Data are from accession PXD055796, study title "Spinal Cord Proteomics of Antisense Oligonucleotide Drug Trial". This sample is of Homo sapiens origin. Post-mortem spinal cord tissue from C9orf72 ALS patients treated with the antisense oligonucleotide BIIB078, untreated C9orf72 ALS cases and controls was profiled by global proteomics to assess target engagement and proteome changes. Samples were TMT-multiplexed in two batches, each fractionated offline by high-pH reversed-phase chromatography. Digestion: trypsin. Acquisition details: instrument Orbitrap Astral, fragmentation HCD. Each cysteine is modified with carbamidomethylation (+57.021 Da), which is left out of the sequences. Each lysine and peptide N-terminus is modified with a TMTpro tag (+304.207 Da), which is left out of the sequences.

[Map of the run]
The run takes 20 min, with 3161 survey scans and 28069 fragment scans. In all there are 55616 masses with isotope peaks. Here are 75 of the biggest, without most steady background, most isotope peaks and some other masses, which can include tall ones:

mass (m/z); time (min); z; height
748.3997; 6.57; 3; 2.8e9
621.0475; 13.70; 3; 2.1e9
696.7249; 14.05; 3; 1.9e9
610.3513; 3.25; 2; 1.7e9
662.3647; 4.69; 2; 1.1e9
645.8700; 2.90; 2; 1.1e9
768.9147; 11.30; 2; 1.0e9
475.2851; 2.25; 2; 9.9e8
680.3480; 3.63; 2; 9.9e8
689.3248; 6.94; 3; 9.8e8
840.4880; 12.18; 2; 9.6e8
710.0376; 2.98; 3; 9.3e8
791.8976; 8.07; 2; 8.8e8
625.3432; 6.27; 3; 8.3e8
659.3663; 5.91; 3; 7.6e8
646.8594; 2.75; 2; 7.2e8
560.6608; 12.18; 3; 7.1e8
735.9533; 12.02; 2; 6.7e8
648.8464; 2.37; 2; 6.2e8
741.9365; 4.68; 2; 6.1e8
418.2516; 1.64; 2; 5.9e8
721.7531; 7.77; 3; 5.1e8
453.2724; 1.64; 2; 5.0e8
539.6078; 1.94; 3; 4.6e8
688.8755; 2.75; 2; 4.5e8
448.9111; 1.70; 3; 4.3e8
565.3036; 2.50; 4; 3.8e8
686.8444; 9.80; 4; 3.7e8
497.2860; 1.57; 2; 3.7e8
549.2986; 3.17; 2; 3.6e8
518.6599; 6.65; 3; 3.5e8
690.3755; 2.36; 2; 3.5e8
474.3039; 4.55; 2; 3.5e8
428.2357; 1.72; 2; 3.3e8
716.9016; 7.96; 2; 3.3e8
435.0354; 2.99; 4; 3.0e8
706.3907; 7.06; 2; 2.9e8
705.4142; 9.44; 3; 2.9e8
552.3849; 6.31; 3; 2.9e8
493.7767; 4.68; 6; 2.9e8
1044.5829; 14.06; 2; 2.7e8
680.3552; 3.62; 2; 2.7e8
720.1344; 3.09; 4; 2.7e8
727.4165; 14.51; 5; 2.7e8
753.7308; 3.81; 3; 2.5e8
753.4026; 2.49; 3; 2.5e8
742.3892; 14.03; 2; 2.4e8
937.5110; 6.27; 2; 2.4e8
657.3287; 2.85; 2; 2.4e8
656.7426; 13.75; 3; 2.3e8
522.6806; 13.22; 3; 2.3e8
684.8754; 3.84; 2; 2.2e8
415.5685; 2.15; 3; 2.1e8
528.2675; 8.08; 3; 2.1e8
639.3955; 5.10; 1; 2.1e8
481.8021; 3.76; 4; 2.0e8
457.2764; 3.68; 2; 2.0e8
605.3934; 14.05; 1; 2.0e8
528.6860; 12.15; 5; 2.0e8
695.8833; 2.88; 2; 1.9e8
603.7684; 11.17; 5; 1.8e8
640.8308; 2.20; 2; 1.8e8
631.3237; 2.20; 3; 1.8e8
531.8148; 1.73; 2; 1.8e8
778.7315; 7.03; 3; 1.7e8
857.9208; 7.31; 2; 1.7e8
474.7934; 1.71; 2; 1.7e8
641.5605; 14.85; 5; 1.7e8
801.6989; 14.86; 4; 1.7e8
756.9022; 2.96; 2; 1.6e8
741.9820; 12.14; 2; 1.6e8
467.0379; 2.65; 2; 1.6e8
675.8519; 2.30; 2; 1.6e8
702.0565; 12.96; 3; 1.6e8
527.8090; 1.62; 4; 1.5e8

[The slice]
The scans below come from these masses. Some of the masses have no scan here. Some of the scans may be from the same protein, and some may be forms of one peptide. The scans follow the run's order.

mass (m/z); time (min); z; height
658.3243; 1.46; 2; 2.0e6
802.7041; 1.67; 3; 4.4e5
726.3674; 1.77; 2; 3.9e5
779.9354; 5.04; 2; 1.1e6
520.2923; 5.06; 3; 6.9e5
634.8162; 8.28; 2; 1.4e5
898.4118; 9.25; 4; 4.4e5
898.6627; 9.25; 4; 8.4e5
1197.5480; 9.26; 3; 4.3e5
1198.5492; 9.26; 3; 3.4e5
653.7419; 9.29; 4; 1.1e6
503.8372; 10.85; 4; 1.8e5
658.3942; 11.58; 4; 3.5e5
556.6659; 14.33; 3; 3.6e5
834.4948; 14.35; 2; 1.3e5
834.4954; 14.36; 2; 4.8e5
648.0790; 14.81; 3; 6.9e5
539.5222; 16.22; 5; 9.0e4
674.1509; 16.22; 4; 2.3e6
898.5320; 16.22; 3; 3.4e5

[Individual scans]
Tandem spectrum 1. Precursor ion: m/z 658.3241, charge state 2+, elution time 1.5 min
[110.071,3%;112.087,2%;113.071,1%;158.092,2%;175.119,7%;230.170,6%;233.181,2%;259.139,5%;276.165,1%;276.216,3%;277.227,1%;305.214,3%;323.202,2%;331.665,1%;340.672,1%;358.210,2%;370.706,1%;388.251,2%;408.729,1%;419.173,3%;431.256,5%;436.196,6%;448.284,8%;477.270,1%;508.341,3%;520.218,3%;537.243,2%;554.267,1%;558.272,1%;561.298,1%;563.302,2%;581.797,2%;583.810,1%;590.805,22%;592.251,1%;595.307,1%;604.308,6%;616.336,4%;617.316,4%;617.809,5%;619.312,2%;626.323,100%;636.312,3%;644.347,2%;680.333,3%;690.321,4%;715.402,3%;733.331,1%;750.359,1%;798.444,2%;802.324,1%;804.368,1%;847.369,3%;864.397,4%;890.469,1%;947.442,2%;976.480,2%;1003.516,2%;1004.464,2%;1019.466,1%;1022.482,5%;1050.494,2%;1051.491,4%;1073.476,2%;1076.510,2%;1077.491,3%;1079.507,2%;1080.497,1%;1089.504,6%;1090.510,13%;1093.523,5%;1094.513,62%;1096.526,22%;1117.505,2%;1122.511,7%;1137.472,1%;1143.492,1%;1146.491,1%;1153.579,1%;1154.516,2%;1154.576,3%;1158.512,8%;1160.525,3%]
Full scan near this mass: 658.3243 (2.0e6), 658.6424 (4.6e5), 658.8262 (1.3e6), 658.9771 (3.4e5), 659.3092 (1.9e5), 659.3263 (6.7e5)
Possible identities:
1. M[+15.9949]NNVTCTR - strong
Source protein: Fatty acid-binding protein 5 (FABP5, Q01469)
Ions assigned: imm(R-NH3) 112.087; y1-NH3 158.092; y1 175.119; y2-NH3 259.139; y2 276.165; intact tag 305.214; y3-NH3 419.173; y3 436.196; y4-NH3 520.218; y4 537.243; b3-CH4SO 616.336; prec-CH4SO²⁺ 626.323; y5 636.312; b3 680.333; b4-CH4SO 715.402; y6-NH3 733.331; y6 750.359; y7-NH3 847.369; y7 864.397; b6-CH4SO 976.480

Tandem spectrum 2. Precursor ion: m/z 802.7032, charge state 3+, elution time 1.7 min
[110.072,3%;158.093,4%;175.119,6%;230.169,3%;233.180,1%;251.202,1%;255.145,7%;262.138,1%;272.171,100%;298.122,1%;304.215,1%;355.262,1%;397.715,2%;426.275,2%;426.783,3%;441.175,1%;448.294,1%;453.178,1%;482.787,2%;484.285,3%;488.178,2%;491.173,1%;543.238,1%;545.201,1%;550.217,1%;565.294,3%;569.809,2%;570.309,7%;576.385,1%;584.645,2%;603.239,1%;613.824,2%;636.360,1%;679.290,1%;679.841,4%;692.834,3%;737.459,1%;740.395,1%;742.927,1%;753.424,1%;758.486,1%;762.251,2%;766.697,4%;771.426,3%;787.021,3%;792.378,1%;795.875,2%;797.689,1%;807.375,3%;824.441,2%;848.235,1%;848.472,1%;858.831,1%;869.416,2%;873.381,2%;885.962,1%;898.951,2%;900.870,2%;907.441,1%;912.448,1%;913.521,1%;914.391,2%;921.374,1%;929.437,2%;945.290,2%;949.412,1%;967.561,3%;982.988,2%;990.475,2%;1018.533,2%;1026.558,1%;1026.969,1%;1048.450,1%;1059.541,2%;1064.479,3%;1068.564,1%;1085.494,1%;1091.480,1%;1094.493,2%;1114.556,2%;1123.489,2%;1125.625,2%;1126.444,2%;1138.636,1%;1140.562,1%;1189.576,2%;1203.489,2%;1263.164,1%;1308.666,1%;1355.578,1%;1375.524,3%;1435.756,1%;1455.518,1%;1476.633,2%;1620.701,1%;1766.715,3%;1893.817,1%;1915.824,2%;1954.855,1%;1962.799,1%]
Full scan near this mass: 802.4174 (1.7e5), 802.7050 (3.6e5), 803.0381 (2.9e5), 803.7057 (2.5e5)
Possible identities:
1. KDDGDSM[+15.9949]CGGPGMSDPR - very strong
Source protein: CLIP-associating protein 2 (CLASP2, O75122)
Ions assigned: y1-NH3 158.093; y1 175.119; y2-NH3 255.145; y2 272.171; b3²⁺ 484.285; int. PGMSD 488.178; b5²⁺ 570.309; b6²⁺ 613.824; b9²⁺ 795.875; y9 873.381; b3 967.561; y14-CH4SO 1375.524; b13-NH3 1915.824

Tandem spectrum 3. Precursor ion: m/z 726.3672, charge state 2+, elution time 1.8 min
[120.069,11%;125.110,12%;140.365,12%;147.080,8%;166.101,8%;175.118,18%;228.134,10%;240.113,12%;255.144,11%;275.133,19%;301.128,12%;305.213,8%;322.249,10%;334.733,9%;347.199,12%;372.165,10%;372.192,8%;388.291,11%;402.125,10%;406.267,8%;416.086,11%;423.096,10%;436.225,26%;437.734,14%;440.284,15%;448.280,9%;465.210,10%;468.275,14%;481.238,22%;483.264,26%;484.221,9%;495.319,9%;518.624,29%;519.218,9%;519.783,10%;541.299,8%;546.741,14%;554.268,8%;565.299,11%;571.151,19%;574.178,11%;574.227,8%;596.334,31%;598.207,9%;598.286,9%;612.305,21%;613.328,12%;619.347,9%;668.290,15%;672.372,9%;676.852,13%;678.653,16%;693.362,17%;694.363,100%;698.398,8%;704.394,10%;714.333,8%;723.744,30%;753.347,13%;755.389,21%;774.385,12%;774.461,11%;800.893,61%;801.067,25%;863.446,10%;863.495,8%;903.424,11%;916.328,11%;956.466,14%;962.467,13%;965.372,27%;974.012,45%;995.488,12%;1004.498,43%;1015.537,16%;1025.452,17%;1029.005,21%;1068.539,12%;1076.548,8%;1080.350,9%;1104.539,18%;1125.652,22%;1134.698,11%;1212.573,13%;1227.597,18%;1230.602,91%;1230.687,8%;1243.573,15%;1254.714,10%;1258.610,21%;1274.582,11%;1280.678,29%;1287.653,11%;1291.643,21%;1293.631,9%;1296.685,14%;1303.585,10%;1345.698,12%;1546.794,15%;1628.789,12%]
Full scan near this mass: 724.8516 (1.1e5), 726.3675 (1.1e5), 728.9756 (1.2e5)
Possible identities:
1. YQPM[+15.9949]EPNPR - strong
Source protein: Myeloperoxidase (MPO, P05164)
Ions assigned: y1 175.118; y2-NH3 255.144; intact tag 305.213; a1 440.284; b1 468.275; y4 483.264; b2 596.334; y5 612.305; prec-CH4SO²⁺ 694.363

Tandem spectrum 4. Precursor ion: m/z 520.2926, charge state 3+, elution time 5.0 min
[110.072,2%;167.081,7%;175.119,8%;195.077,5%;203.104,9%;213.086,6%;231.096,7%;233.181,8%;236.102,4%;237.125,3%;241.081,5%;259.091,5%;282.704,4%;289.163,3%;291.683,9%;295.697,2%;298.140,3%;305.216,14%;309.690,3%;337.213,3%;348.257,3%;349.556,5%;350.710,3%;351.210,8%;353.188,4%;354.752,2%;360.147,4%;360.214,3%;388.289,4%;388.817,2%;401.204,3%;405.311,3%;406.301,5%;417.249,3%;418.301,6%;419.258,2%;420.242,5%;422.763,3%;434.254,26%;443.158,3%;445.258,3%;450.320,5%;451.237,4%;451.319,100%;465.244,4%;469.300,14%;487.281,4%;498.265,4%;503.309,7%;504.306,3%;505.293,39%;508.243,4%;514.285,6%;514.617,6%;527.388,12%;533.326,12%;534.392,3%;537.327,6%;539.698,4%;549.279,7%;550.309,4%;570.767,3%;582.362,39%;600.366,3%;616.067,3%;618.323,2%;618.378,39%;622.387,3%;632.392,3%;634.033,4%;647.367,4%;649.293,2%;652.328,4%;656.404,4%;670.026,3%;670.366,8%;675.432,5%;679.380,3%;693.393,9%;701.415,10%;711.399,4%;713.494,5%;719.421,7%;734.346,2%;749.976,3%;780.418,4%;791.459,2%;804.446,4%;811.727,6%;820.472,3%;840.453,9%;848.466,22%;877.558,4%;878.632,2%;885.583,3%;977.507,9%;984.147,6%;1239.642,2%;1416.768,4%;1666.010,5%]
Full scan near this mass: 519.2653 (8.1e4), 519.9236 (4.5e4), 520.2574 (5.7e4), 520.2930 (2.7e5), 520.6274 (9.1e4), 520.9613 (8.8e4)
Possible identities:
1. EALTEEMK - very strong
Source protein: Protein phosphatase 1 regulatory subunit 21 (PPP1R21, Q6ZMI0)
Ions assigned: int. TE-CO 203.104; int. TE-H2O 213.086; int. TE 231.096; int. EE-H2O 241.081; int. EE 259.091; y2²⁺ 291.683; intact tag 305.216; b1 434.254; y1 451.319; b2-H2O 487.281; b2 505.293; prec-H2O³⁺ 514.285; prec-NH3³⁺ 514.617; y2 582.362; b3-H2O 600.366; b3 618.378; y3-H2O 693.393; b4-H2O 701.415; y3 711.399; b4 719.421; a5 820.472; y4 840.453; b5 848.466; b6 977.507

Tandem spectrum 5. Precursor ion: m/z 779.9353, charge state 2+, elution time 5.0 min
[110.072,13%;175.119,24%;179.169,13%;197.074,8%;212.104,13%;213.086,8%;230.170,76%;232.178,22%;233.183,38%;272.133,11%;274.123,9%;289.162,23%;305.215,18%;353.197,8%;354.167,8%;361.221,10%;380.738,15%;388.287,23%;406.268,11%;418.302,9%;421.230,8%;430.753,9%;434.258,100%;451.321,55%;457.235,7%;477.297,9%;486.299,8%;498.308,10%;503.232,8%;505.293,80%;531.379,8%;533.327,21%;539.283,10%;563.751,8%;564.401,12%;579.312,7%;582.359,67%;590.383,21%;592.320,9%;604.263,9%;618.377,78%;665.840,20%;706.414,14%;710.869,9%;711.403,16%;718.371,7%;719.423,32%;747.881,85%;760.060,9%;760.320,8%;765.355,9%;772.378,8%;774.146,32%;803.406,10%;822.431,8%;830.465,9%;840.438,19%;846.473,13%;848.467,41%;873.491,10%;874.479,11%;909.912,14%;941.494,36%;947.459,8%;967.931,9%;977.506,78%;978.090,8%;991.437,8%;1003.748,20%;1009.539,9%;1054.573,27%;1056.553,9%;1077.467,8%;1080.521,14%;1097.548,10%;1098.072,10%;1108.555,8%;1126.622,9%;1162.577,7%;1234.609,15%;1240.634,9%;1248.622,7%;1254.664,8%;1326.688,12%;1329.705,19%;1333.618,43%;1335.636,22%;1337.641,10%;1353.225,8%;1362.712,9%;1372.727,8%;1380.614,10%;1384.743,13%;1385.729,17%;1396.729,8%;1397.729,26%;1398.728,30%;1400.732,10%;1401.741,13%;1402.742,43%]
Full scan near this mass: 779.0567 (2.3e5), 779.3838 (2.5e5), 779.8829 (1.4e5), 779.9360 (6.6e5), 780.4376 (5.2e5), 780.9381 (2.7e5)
The same neutral mass as scan 4, in a different charge state and at about the same time. The peaks in common include that scan's b3, b4, b5, b6, y1, y2, y3 and y4.
Possible identities:
1. EALTEEMK - very strong
Source protein: Protein phosphatase 1 regulatory subunit 21 (PPP1R21, Q6ZMI0)
Ions assigned: intact tag 305.215; a1 406.268; b1 434.258; y1 451.321; a2 477.297; b2 505.293; y2 582.359; a3 590.383; b3 618.377; y3 711.403; b4 719.423; y4-H2O 822.431; b5-H2O 830.465; y4 840.438; b5 848.467; y5 941.494; b6 977.506; y6 1054.573; b7 1108.555

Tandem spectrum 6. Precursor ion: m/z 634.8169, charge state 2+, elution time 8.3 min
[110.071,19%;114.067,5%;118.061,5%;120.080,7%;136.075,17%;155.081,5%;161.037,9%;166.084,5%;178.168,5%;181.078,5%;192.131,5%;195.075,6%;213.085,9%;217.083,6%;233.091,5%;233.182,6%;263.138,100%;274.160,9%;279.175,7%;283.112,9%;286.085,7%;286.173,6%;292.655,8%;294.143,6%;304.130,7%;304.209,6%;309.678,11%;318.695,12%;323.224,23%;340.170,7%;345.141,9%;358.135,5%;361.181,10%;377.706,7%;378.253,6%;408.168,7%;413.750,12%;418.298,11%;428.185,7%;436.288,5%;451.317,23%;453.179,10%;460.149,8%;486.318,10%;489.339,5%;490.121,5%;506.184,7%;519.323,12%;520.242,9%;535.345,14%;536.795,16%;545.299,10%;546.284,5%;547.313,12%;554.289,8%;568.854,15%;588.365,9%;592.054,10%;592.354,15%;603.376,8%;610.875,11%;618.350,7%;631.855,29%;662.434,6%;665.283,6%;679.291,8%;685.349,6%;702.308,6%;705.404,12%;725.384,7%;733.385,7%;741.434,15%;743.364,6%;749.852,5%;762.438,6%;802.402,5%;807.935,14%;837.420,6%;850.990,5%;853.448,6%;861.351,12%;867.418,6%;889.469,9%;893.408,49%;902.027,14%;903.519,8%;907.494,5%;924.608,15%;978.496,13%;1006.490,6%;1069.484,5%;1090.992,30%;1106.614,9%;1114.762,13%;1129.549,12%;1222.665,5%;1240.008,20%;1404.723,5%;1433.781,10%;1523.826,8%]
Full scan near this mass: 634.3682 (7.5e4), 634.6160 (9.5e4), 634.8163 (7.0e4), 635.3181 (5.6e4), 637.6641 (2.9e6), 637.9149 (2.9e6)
Possible identities:
1. NQADCIPF - very strong
Source protein: Myeloperoxidase (MPO, P05164)
Ions assigned: imm(F) 120.080; y1 166.084; y2 263.138; a2 519.323; b2 547.313; b3 618.350; b4 733.385; b5 893.408; a6 978.496; b6 1006.490

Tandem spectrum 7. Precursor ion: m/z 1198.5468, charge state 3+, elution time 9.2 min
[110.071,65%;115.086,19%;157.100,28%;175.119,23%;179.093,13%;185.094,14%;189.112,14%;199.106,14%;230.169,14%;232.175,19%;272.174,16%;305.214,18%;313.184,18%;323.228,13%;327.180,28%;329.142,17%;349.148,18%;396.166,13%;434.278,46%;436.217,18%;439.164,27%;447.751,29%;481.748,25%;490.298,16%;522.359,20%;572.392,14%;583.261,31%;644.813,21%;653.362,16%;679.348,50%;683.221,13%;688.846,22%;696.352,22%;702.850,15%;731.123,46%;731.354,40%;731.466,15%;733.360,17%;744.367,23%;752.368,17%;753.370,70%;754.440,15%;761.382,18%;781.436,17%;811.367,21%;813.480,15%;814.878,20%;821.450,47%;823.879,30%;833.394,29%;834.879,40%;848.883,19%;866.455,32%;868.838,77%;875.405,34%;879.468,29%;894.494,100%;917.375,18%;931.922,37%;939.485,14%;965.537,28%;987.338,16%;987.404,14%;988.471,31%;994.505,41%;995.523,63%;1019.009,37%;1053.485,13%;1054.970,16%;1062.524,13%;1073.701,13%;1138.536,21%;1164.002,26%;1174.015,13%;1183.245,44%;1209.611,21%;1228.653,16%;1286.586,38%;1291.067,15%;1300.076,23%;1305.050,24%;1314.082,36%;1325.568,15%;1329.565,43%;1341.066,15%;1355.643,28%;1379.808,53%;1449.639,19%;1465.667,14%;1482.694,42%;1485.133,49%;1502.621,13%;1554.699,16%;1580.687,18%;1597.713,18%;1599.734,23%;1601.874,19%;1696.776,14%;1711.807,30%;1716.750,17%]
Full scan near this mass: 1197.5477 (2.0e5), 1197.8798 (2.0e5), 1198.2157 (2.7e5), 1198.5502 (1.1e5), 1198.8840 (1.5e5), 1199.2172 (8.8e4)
Possible identities:
1. QGYQLAEDGHTCTDIDECAQGAGILCTFR isolated at M+3 - strong
Source protein: Fibulin-2 (FBLN2, P98095)
Ions assigned: imm(H) 110.071; y1 175.119; intact tag 305.214; int. QLA 313.184; int. GYQ 349.148; b2 490.298; y4 583.261; b3 653.362; y5 696.352; b11-NH3²⁺ 744.367; b12-H2O²⁺ 823.879; y7 866.455; b5 894.494; b14-H2O²⁺ 931.922; b6 965.537; b15-H2O²⁺ 988.471; y9 994.505; b16²⁺ 1054.970; b8 1209.611; y23-NH3²⁺ 1305.050; y13-NH3 1465.667; y13 1482.694; y14-NH3 1580.687; y14 1597.713

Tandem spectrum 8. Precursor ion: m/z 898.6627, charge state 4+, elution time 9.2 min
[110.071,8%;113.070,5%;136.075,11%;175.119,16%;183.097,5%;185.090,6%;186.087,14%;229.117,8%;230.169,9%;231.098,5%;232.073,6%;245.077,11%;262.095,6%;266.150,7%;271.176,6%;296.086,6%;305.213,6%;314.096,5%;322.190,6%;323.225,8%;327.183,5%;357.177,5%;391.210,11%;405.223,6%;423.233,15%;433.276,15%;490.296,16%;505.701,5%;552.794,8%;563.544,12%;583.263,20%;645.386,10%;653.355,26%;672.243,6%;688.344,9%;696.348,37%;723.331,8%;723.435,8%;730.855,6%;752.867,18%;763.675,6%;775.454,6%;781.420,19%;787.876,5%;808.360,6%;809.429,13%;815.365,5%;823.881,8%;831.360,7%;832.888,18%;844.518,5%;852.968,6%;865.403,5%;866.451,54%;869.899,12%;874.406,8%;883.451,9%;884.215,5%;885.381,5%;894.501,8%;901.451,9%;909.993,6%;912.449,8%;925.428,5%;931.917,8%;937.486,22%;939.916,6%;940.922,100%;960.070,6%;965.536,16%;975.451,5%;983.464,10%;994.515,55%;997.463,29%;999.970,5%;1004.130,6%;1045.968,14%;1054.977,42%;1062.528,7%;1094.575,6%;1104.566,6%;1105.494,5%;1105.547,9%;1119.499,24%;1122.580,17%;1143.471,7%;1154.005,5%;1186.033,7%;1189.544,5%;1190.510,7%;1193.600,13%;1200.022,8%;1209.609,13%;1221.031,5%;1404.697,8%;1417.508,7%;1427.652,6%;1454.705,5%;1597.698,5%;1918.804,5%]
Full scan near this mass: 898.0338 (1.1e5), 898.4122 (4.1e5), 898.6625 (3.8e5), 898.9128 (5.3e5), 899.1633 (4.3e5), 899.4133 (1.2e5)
Possible identities:
1. QGYQLAEDGHTCTDIDECAQGAGILCTFR isolated at M+1 - very strong
Source protein: Fibulin-2 (FBLN2, P98095)
Ions assigned: imm(H) 110.071; imm(Y) 136.075; y1 175.119; int. QG 186.087; int. DI 229.117; int. CA 232.073; int. ED 245.077; intact tag 305.213; y2 322.190; y6²⁺ 405.223; y3 423.233; b1 433.276; b2 490.296; y4 583.263; b3 653.355; y5 696.348; b11²⁺ 752.867; b4 781.420; y6 809.429; b12-H2O²⁺ 823.881; b12²⁺ 832.888; y7 866.451; b13-H2O²⁺ 874.406; b5 894.501; b14-H2O²⁺ 931.917; y8 937.486; b14²⁺ 940.922; b6 965.536; y9 994.515; b15²⁺ 997.463; b16-H2O²⁺ 1045.968; b16²⁺ 1054.977; b7 1094.575; y10-H2O 1104.566; y10-NH3 1105.547; b17²⁺ 1119.499; y10 1122.580; y20-H2O²⁺ 1154.005; b18-H2O²⁺ 1190.510; y11 1193.600; b8 1209.609; y14 1597.698

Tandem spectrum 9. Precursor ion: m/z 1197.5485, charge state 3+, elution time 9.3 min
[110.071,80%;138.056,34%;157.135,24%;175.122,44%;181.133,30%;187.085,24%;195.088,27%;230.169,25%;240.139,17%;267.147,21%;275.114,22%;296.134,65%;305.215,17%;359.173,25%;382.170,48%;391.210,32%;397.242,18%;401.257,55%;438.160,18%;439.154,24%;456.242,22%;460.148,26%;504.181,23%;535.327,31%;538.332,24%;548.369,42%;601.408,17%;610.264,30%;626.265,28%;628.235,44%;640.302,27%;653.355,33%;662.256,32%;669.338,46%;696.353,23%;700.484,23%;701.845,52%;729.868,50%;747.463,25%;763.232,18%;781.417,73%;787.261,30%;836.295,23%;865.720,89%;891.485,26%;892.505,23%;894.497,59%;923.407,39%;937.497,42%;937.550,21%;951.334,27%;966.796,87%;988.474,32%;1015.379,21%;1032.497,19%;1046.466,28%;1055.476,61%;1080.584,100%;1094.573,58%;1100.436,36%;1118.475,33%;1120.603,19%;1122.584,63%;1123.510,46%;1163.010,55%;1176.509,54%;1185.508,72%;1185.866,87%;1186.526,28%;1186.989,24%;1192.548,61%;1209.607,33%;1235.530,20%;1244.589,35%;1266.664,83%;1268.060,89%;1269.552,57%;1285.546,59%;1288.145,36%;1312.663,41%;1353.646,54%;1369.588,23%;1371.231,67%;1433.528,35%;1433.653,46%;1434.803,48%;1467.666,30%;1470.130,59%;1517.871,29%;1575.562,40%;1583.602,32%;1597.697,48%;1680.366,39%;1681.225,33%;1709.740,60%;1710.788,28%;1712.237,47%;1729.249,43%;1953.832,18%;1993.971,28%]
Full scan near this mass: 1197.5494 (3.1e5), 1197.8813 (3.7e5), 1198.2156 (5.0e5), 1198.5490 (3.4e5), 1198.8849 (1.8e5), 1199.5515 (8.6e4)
Possible identities:
1. QGYQLAEDGHTCTDIDECAQGAGILCTFR - strong
Source protein: Fibulin-2 (FBLN2, P98095)
Ions assigned: imm(H) 110.071; y1 175.122; intact tag 305.215; b3 653.355; y5 696.353; b4 781.417; b5 894.497; y8 937.497; b15-H2O²⁺ 988.474; b16-NH3²⁺ 1046.466; b7 1094.573; y10 1122.584; y20²⁺ 1163.010; b8 1209.607; y12 1353.646; y14 1597.697; y15 1710.788

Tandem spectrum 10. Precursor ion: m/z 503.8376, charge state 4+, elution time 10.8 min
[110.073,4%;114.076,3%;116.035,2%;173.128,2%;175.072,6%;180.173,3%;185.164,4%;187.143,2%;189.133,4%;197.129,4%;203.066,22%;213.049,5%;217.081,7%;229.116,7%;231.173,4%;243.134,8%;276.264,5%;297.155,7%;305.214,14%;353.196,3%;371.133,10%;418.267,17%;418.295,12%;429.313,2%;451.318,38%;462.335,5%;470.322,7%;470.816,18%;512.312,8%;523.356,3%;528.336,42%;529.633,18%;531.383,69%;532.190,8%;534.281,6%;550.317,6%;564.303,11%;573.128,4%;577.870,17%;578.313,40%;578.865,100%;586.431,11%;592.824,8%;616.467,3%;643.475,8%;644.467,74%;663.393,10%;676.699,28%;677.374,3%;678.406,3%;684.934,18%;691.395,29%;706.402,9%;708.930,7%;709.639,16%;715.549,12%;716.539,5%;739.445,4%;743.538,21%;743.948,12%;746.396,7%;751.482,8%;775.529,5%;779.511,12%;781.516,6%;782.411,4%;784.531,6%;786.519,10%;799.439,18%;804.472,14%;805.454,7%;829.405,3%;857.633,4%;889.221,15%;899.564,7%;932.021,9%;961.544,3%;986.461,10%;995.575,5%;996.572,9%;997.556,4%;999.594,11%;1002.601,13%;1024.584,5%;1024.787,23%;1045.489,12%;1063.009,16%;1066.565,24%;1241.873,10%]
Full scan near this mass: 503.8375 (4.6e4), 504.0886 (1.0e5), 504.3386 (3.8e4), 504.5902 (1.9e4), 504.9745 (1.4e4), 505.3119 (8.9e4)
Possible identities:
1. ILIVITDGKK - very strong
Source protein: Integrin alpha-X (ITGAX, P20702)
Ions assigned: intact tag 305.214; b1 418.295; y1 451.318; y3²⁺ 470.816; y4²⁺ 528.336; b2 531.383; y5²⁺ 578.865; a3 616.467; b3 644.467; y7²⁺ 684.934; int. TDGK 706.402; b4 743.538; b9²⁺ 781.516

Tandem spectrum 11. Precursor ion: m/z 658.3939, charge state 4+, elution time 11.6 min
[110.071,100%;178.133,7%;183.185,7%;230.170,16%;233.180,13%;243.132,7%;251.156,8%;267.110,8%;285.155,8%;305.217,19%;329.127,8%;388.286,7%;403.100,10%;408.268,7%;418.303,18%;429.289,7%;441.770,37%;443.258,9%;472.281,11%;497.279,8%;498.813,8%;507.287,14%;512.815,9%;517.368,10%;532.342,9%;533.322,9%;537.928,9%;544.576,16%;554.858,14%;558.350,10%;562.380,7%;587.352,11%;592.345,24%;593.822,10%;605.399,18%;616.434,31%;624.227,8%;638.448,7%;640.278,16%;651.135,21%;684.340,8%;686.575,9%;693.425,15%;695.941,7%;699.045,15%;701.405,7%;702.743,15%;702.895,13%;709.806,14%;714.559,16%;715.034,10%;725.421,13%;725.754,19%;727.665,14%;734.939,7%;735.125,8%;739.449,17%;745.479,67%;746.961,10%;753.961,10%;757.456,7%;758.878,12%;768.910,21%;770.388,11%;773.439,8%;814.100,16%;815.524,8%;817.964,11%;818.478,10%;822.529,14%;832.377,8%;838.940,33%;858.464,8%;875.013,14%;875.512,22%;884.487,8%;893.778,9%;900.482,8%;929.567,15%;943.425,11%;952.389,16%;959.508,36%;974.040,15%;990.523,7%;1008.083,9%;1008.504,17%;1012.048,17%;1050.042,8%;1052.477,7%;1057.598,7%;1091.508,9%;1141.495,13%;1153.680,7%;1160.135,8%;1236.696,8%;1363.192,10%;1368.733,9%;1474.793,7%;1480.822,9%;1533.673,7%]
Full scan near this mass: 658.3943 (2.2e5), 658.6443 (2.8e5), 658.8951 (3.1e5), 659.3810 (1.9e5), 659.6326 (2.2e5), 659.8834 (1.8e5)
Possible identities:
1. IVVEHIIMKPACPLFVR - very strong
Source protein: Transmembrane protein 33 (TMEM33, P57088)
Ions assigned: imm(H) 110.071; intact tag 305.217; int. PAC 329.127; b1 418.303; b5²⁺ 441.770; b2 517.368; b7²⁺ 554.858; b3 616.434; b4 745.479; y11²⁺ 818.478; y12²⁺ 875.013; y12²⁺ isotope 875.512; y8 959.508; y14²⁺ 1008.083; y15²⁺ 1057.598

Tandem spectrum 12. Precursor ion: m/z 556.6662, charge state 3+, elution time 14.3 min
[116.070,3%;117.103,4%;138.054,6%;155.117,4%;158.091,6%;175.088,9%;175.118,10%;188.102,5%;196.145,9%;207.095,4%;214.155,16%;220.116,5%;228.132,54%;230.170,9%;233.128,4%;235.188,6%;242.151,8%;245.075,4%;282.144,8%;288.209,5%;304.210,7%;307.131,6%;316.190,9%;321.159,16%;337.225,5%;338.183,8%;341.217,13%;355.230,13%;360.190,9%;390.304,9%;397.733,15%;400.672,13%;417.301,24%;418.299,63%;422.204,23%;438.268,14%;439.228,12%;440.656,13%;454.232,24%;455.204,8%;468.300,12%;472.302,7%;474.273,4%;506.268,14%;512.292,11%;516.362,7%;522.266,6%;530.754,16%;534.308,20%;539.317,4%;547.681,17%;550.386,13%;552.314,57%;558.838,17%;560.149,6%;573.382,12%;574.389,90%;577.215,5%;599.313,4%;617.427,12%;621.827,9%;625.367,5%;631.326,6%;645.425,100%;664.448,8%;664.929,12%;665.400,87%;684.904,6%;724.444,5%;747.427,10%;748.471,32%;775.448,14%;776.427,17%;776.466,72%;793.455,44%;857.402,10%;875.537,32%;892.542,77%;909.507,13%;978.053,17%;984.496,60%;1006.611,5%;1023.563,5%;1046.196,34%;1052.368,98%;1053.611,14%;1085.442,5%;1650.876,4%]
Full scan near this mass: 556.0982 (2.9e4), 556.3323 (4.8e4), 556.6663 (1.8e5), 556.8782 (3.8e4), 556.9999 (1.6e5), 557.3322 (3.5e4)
Possible identities:
1. IVGAMVQIITYR - very strong
Source protein: Myeloperoxidase (MPO, P05164)
Ions assigned: y1-NH3 158.091; y1 175.118; int. QI-CO 214.155; y3²⁺ 220.116; int. VQ 228.132; int. QI 242.151; y2-NH3 321.159; y2 338.183; int. VQI 341.217; a1 390.304; b1 418.299; y3-NH3 422.204; y3 439.228; y8²⁺ 512.292; y4-H2O 534.308; y4 552.314; b3 574.389; a4 617.427; b4 645.425; y5 665.400; a5 748.471; y6-H2O 775.448; y6-NH3 776.427; b5 776.466; y6 793.455; b6 875.537; y8 1023.563

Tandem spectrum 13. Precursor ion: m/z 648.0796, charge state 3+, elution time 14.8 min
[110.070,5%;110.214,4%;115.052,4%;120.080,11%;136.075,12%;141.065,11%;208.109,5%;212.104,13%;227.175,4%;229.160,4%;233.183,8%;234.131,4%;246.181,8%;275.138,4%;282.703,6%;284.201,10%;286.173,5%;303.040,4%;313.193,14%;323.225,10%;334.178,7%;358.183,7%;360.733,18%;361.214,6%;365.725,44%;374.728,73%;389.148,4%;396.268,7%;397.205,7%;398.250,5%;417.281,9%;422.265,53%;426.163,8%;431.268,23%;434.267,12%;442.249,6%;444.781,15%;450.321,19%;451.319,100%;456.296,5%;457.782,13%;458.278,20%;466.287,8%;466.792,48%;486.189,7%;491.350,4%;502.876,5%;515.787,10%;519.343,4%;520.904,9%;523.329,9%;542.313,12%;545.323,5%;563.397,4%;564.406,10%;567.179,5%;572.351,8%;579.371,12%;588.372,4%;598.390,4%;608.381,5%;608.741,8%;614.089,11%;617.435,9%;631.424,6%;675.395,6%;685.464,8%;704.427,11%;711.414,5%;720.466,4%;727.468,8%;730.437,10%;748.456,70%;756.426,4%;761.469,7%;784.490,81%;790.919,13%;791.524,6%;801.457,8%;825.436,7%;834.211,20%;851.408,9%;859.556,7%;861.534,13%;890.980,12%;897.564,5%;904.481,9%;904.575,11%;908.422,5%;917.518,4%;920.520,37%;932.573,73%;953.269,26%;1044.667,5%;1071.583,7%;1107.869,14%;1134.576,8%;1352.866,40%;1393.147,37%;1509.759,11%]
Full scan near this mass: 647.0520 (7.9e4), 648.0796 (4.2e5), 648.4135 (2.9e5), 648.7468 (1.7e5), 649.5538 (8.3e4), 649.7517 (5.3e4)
Possible identities:
1. TLQTIALLGYLK - very strong
Source protein: SWI/SNF-related matrix-associated actin-dependent regulator of chromatin subfamily A member 1 (SMARCA1, P28370)
Ions assigned: imm(Y) 136.075; y2²⁺ 282.703; int. TIA 286.173; int. LGY 334.178; y1 451.319; a2 491.350; b2 519.343; y2 564.406; y3 727.468; b4-H2O 730.437; b4 748.456; y4 784.490; b5 861.534; y5 897.564; a6 904.575; b6 932.573

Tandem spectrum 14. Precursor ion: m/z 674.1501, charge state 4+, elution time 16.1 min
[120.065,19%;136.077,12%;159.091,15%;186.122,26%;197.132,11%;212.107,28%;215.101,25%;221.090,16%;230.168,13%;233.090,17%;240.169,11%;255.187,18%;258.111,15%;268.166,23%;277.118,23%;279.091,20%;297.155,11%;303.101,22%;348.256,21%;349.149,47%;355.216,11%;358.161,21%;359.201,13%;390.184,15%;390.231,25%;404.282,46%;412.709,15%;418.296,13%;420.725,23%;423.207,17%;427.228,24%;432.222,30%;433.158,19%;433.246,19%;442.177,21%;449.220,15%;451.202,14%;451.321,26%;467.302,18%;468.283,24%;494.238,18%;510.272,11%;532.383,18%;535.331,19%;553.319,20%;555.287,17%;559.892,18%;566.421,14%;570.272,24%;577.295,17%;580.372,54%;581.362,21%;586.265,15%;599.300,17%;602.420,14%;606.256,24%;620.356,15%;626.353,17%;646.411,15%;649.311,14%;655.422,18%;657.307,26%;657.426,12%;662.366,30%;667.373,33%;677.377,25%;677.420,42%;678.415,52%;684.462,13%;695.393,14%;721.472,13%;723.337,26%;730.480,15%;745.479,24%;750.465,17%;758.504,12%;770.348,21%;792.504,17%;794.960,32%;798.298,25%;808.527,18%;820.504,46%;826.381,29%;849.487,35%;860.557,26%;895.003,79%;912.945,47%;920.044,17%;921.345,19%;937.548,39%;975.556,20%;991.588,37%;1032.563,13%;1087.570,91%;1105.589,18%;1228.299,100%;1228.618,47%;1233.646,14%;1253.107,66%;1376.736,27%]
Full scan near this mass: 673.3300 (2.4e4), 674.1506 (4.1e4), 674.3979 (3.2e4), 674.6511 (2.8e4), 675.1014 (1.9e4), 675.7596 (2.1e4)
Possible identities:
1. VMTIAPGLFGTPLLTSLPEK - strong
Source protein: 3-hydroxyacyl-CoA dehydrogenase type-2 (HSD17B10, Q99714)
Ions assigned: b1 404.282; y1 451.321; b2 535.331; y2 580.372; y3 677.420; a5 792.504; y12-H2O²⁺ 794.960; b5 820.504; y15²⁺ 937.548

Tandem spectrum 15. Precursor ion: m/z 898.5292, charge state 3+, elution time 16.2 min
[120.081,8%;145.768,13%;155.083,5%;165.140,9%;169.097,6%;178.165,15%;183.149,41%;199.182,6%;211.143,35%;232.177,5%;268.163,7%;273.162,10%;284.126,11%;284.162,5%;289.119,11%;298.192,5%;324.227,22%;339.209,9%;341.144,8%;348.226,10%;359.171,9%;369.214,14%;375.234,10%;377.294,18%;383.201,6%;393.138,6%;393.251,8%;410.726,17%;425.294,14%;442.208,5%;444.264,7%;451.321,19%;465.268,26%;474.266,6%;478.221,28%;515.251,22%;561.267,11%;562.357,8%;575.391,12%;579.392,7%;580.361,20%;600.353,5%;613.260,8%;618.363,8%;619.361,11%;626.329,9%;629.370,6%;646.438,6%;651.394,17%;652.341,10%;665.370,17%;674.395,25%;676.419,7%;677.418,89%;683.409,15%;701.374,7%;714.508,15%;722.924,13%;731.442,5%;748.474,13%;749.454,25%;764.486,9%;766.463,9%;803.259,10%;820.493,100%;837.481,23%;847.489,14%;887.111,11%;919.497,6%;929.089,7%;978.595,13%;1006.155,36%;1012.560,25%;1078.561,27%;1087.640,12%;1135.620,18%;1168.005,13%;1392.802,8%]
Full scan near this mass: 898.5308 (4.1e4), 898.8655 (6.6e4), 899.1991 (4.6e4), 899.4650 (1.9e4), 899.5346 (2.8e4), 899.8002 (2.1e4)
The same neutral mass as scan 14, in a different charge state and at about the same time. The peaks in common include scan 14's b5, y1, y2 and y3.
Possible identities:
1. VMTIAPGLFGTPLLTSLPEK - strong
Source protein: 3-hydroxyacyl-CoA dehydrogenase type-2 (HSD17B10, Q99714)
Ions assigned: imm(F) 120.081; int. PGL 268.163; int. PLL 324.227; y3²⁺ 339.209; int. GTPL 369.214; y1 451.321; y2-H2O 562.357; y2 580.361; b3-H2O 618.363; y9²⁺ 651.394; y3 677.418; b4-H2O 731.442; b4 749.454; b5 820.493; y6 978.595; b8 1087.640; b11 1392.802

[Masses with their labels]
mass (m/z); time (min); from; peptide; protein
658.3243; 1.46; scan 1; M[+15.9949]NNVTCTR; FABP5
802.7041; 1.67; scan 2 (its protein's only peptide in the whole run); KDDGDSM[+15.9949]CGGPGMSDPR; CLASP2 (rests on one peptide)
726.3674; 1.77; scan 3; YQPM[+15.9949]EPNPR; MPO
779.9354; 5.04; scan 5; EALTEEMK; PPP1R21
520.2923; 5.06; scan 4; EALTEEMK; PPP1R21
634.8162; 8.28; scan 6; NQADCIPF; MPO
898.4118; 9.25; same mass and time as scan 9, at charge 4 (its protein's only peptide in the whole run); QGYQLAEDGHTCTDIDECAQGAGILCTFR; FBLN2 (rests on one peptide)
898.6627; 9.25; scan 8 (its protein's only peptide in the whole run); QGYQLAEDGHTCTDIDECAQGAGILCTFR isolated at M+1; FBLN2 (rests on one peptide)
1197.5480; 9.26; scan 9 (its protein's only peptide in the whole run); QGYQLAEDGHTCTDIDECAQGAGILCTFR; FBLN2 (rests on one peptide)
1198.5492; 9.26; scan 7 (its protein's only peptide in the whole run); QGYQLAEDGHTCTDIDECAQGAGILCTFR isolated at M+3; FBLN2 (rests on one peptide)
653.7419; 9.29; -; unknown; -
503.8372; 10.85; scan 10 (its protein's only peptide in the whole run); ILIVITDGKK; ITGAX (rests on one peptide)
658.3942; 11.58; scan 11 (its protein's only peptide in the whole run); IVVEHIIMKPACPLFVR; TMEM33 (rests on one peptide)
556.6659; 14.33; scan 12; IVGAMVQIITYR; MPO
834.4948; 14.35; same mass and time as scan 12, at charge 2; IVGAMVQIITYR; MPO
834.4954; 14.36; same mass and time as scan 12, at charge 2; IVGAMVQIITYR; MPO
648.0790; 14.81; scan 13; TLQTIALLGYLK; SMARCA1
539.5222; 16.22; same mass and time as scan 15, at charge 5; VMTIAPGLFGTPLLTSLPEK; HSD17B10
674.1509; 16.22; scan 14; VMTIAPGLFGTPLLTSLPEK; HSD17B10
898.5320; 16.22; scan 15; VMTIAPGLFGTPLLTSLPEK; HSD17B10

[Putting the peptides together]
- Scans 3, 6 and 12: 3 peptides of Myeloperoxidase (MPO, P05164). These scans cover residues 305-312, 449-460 and 516-524 of its 745 residues.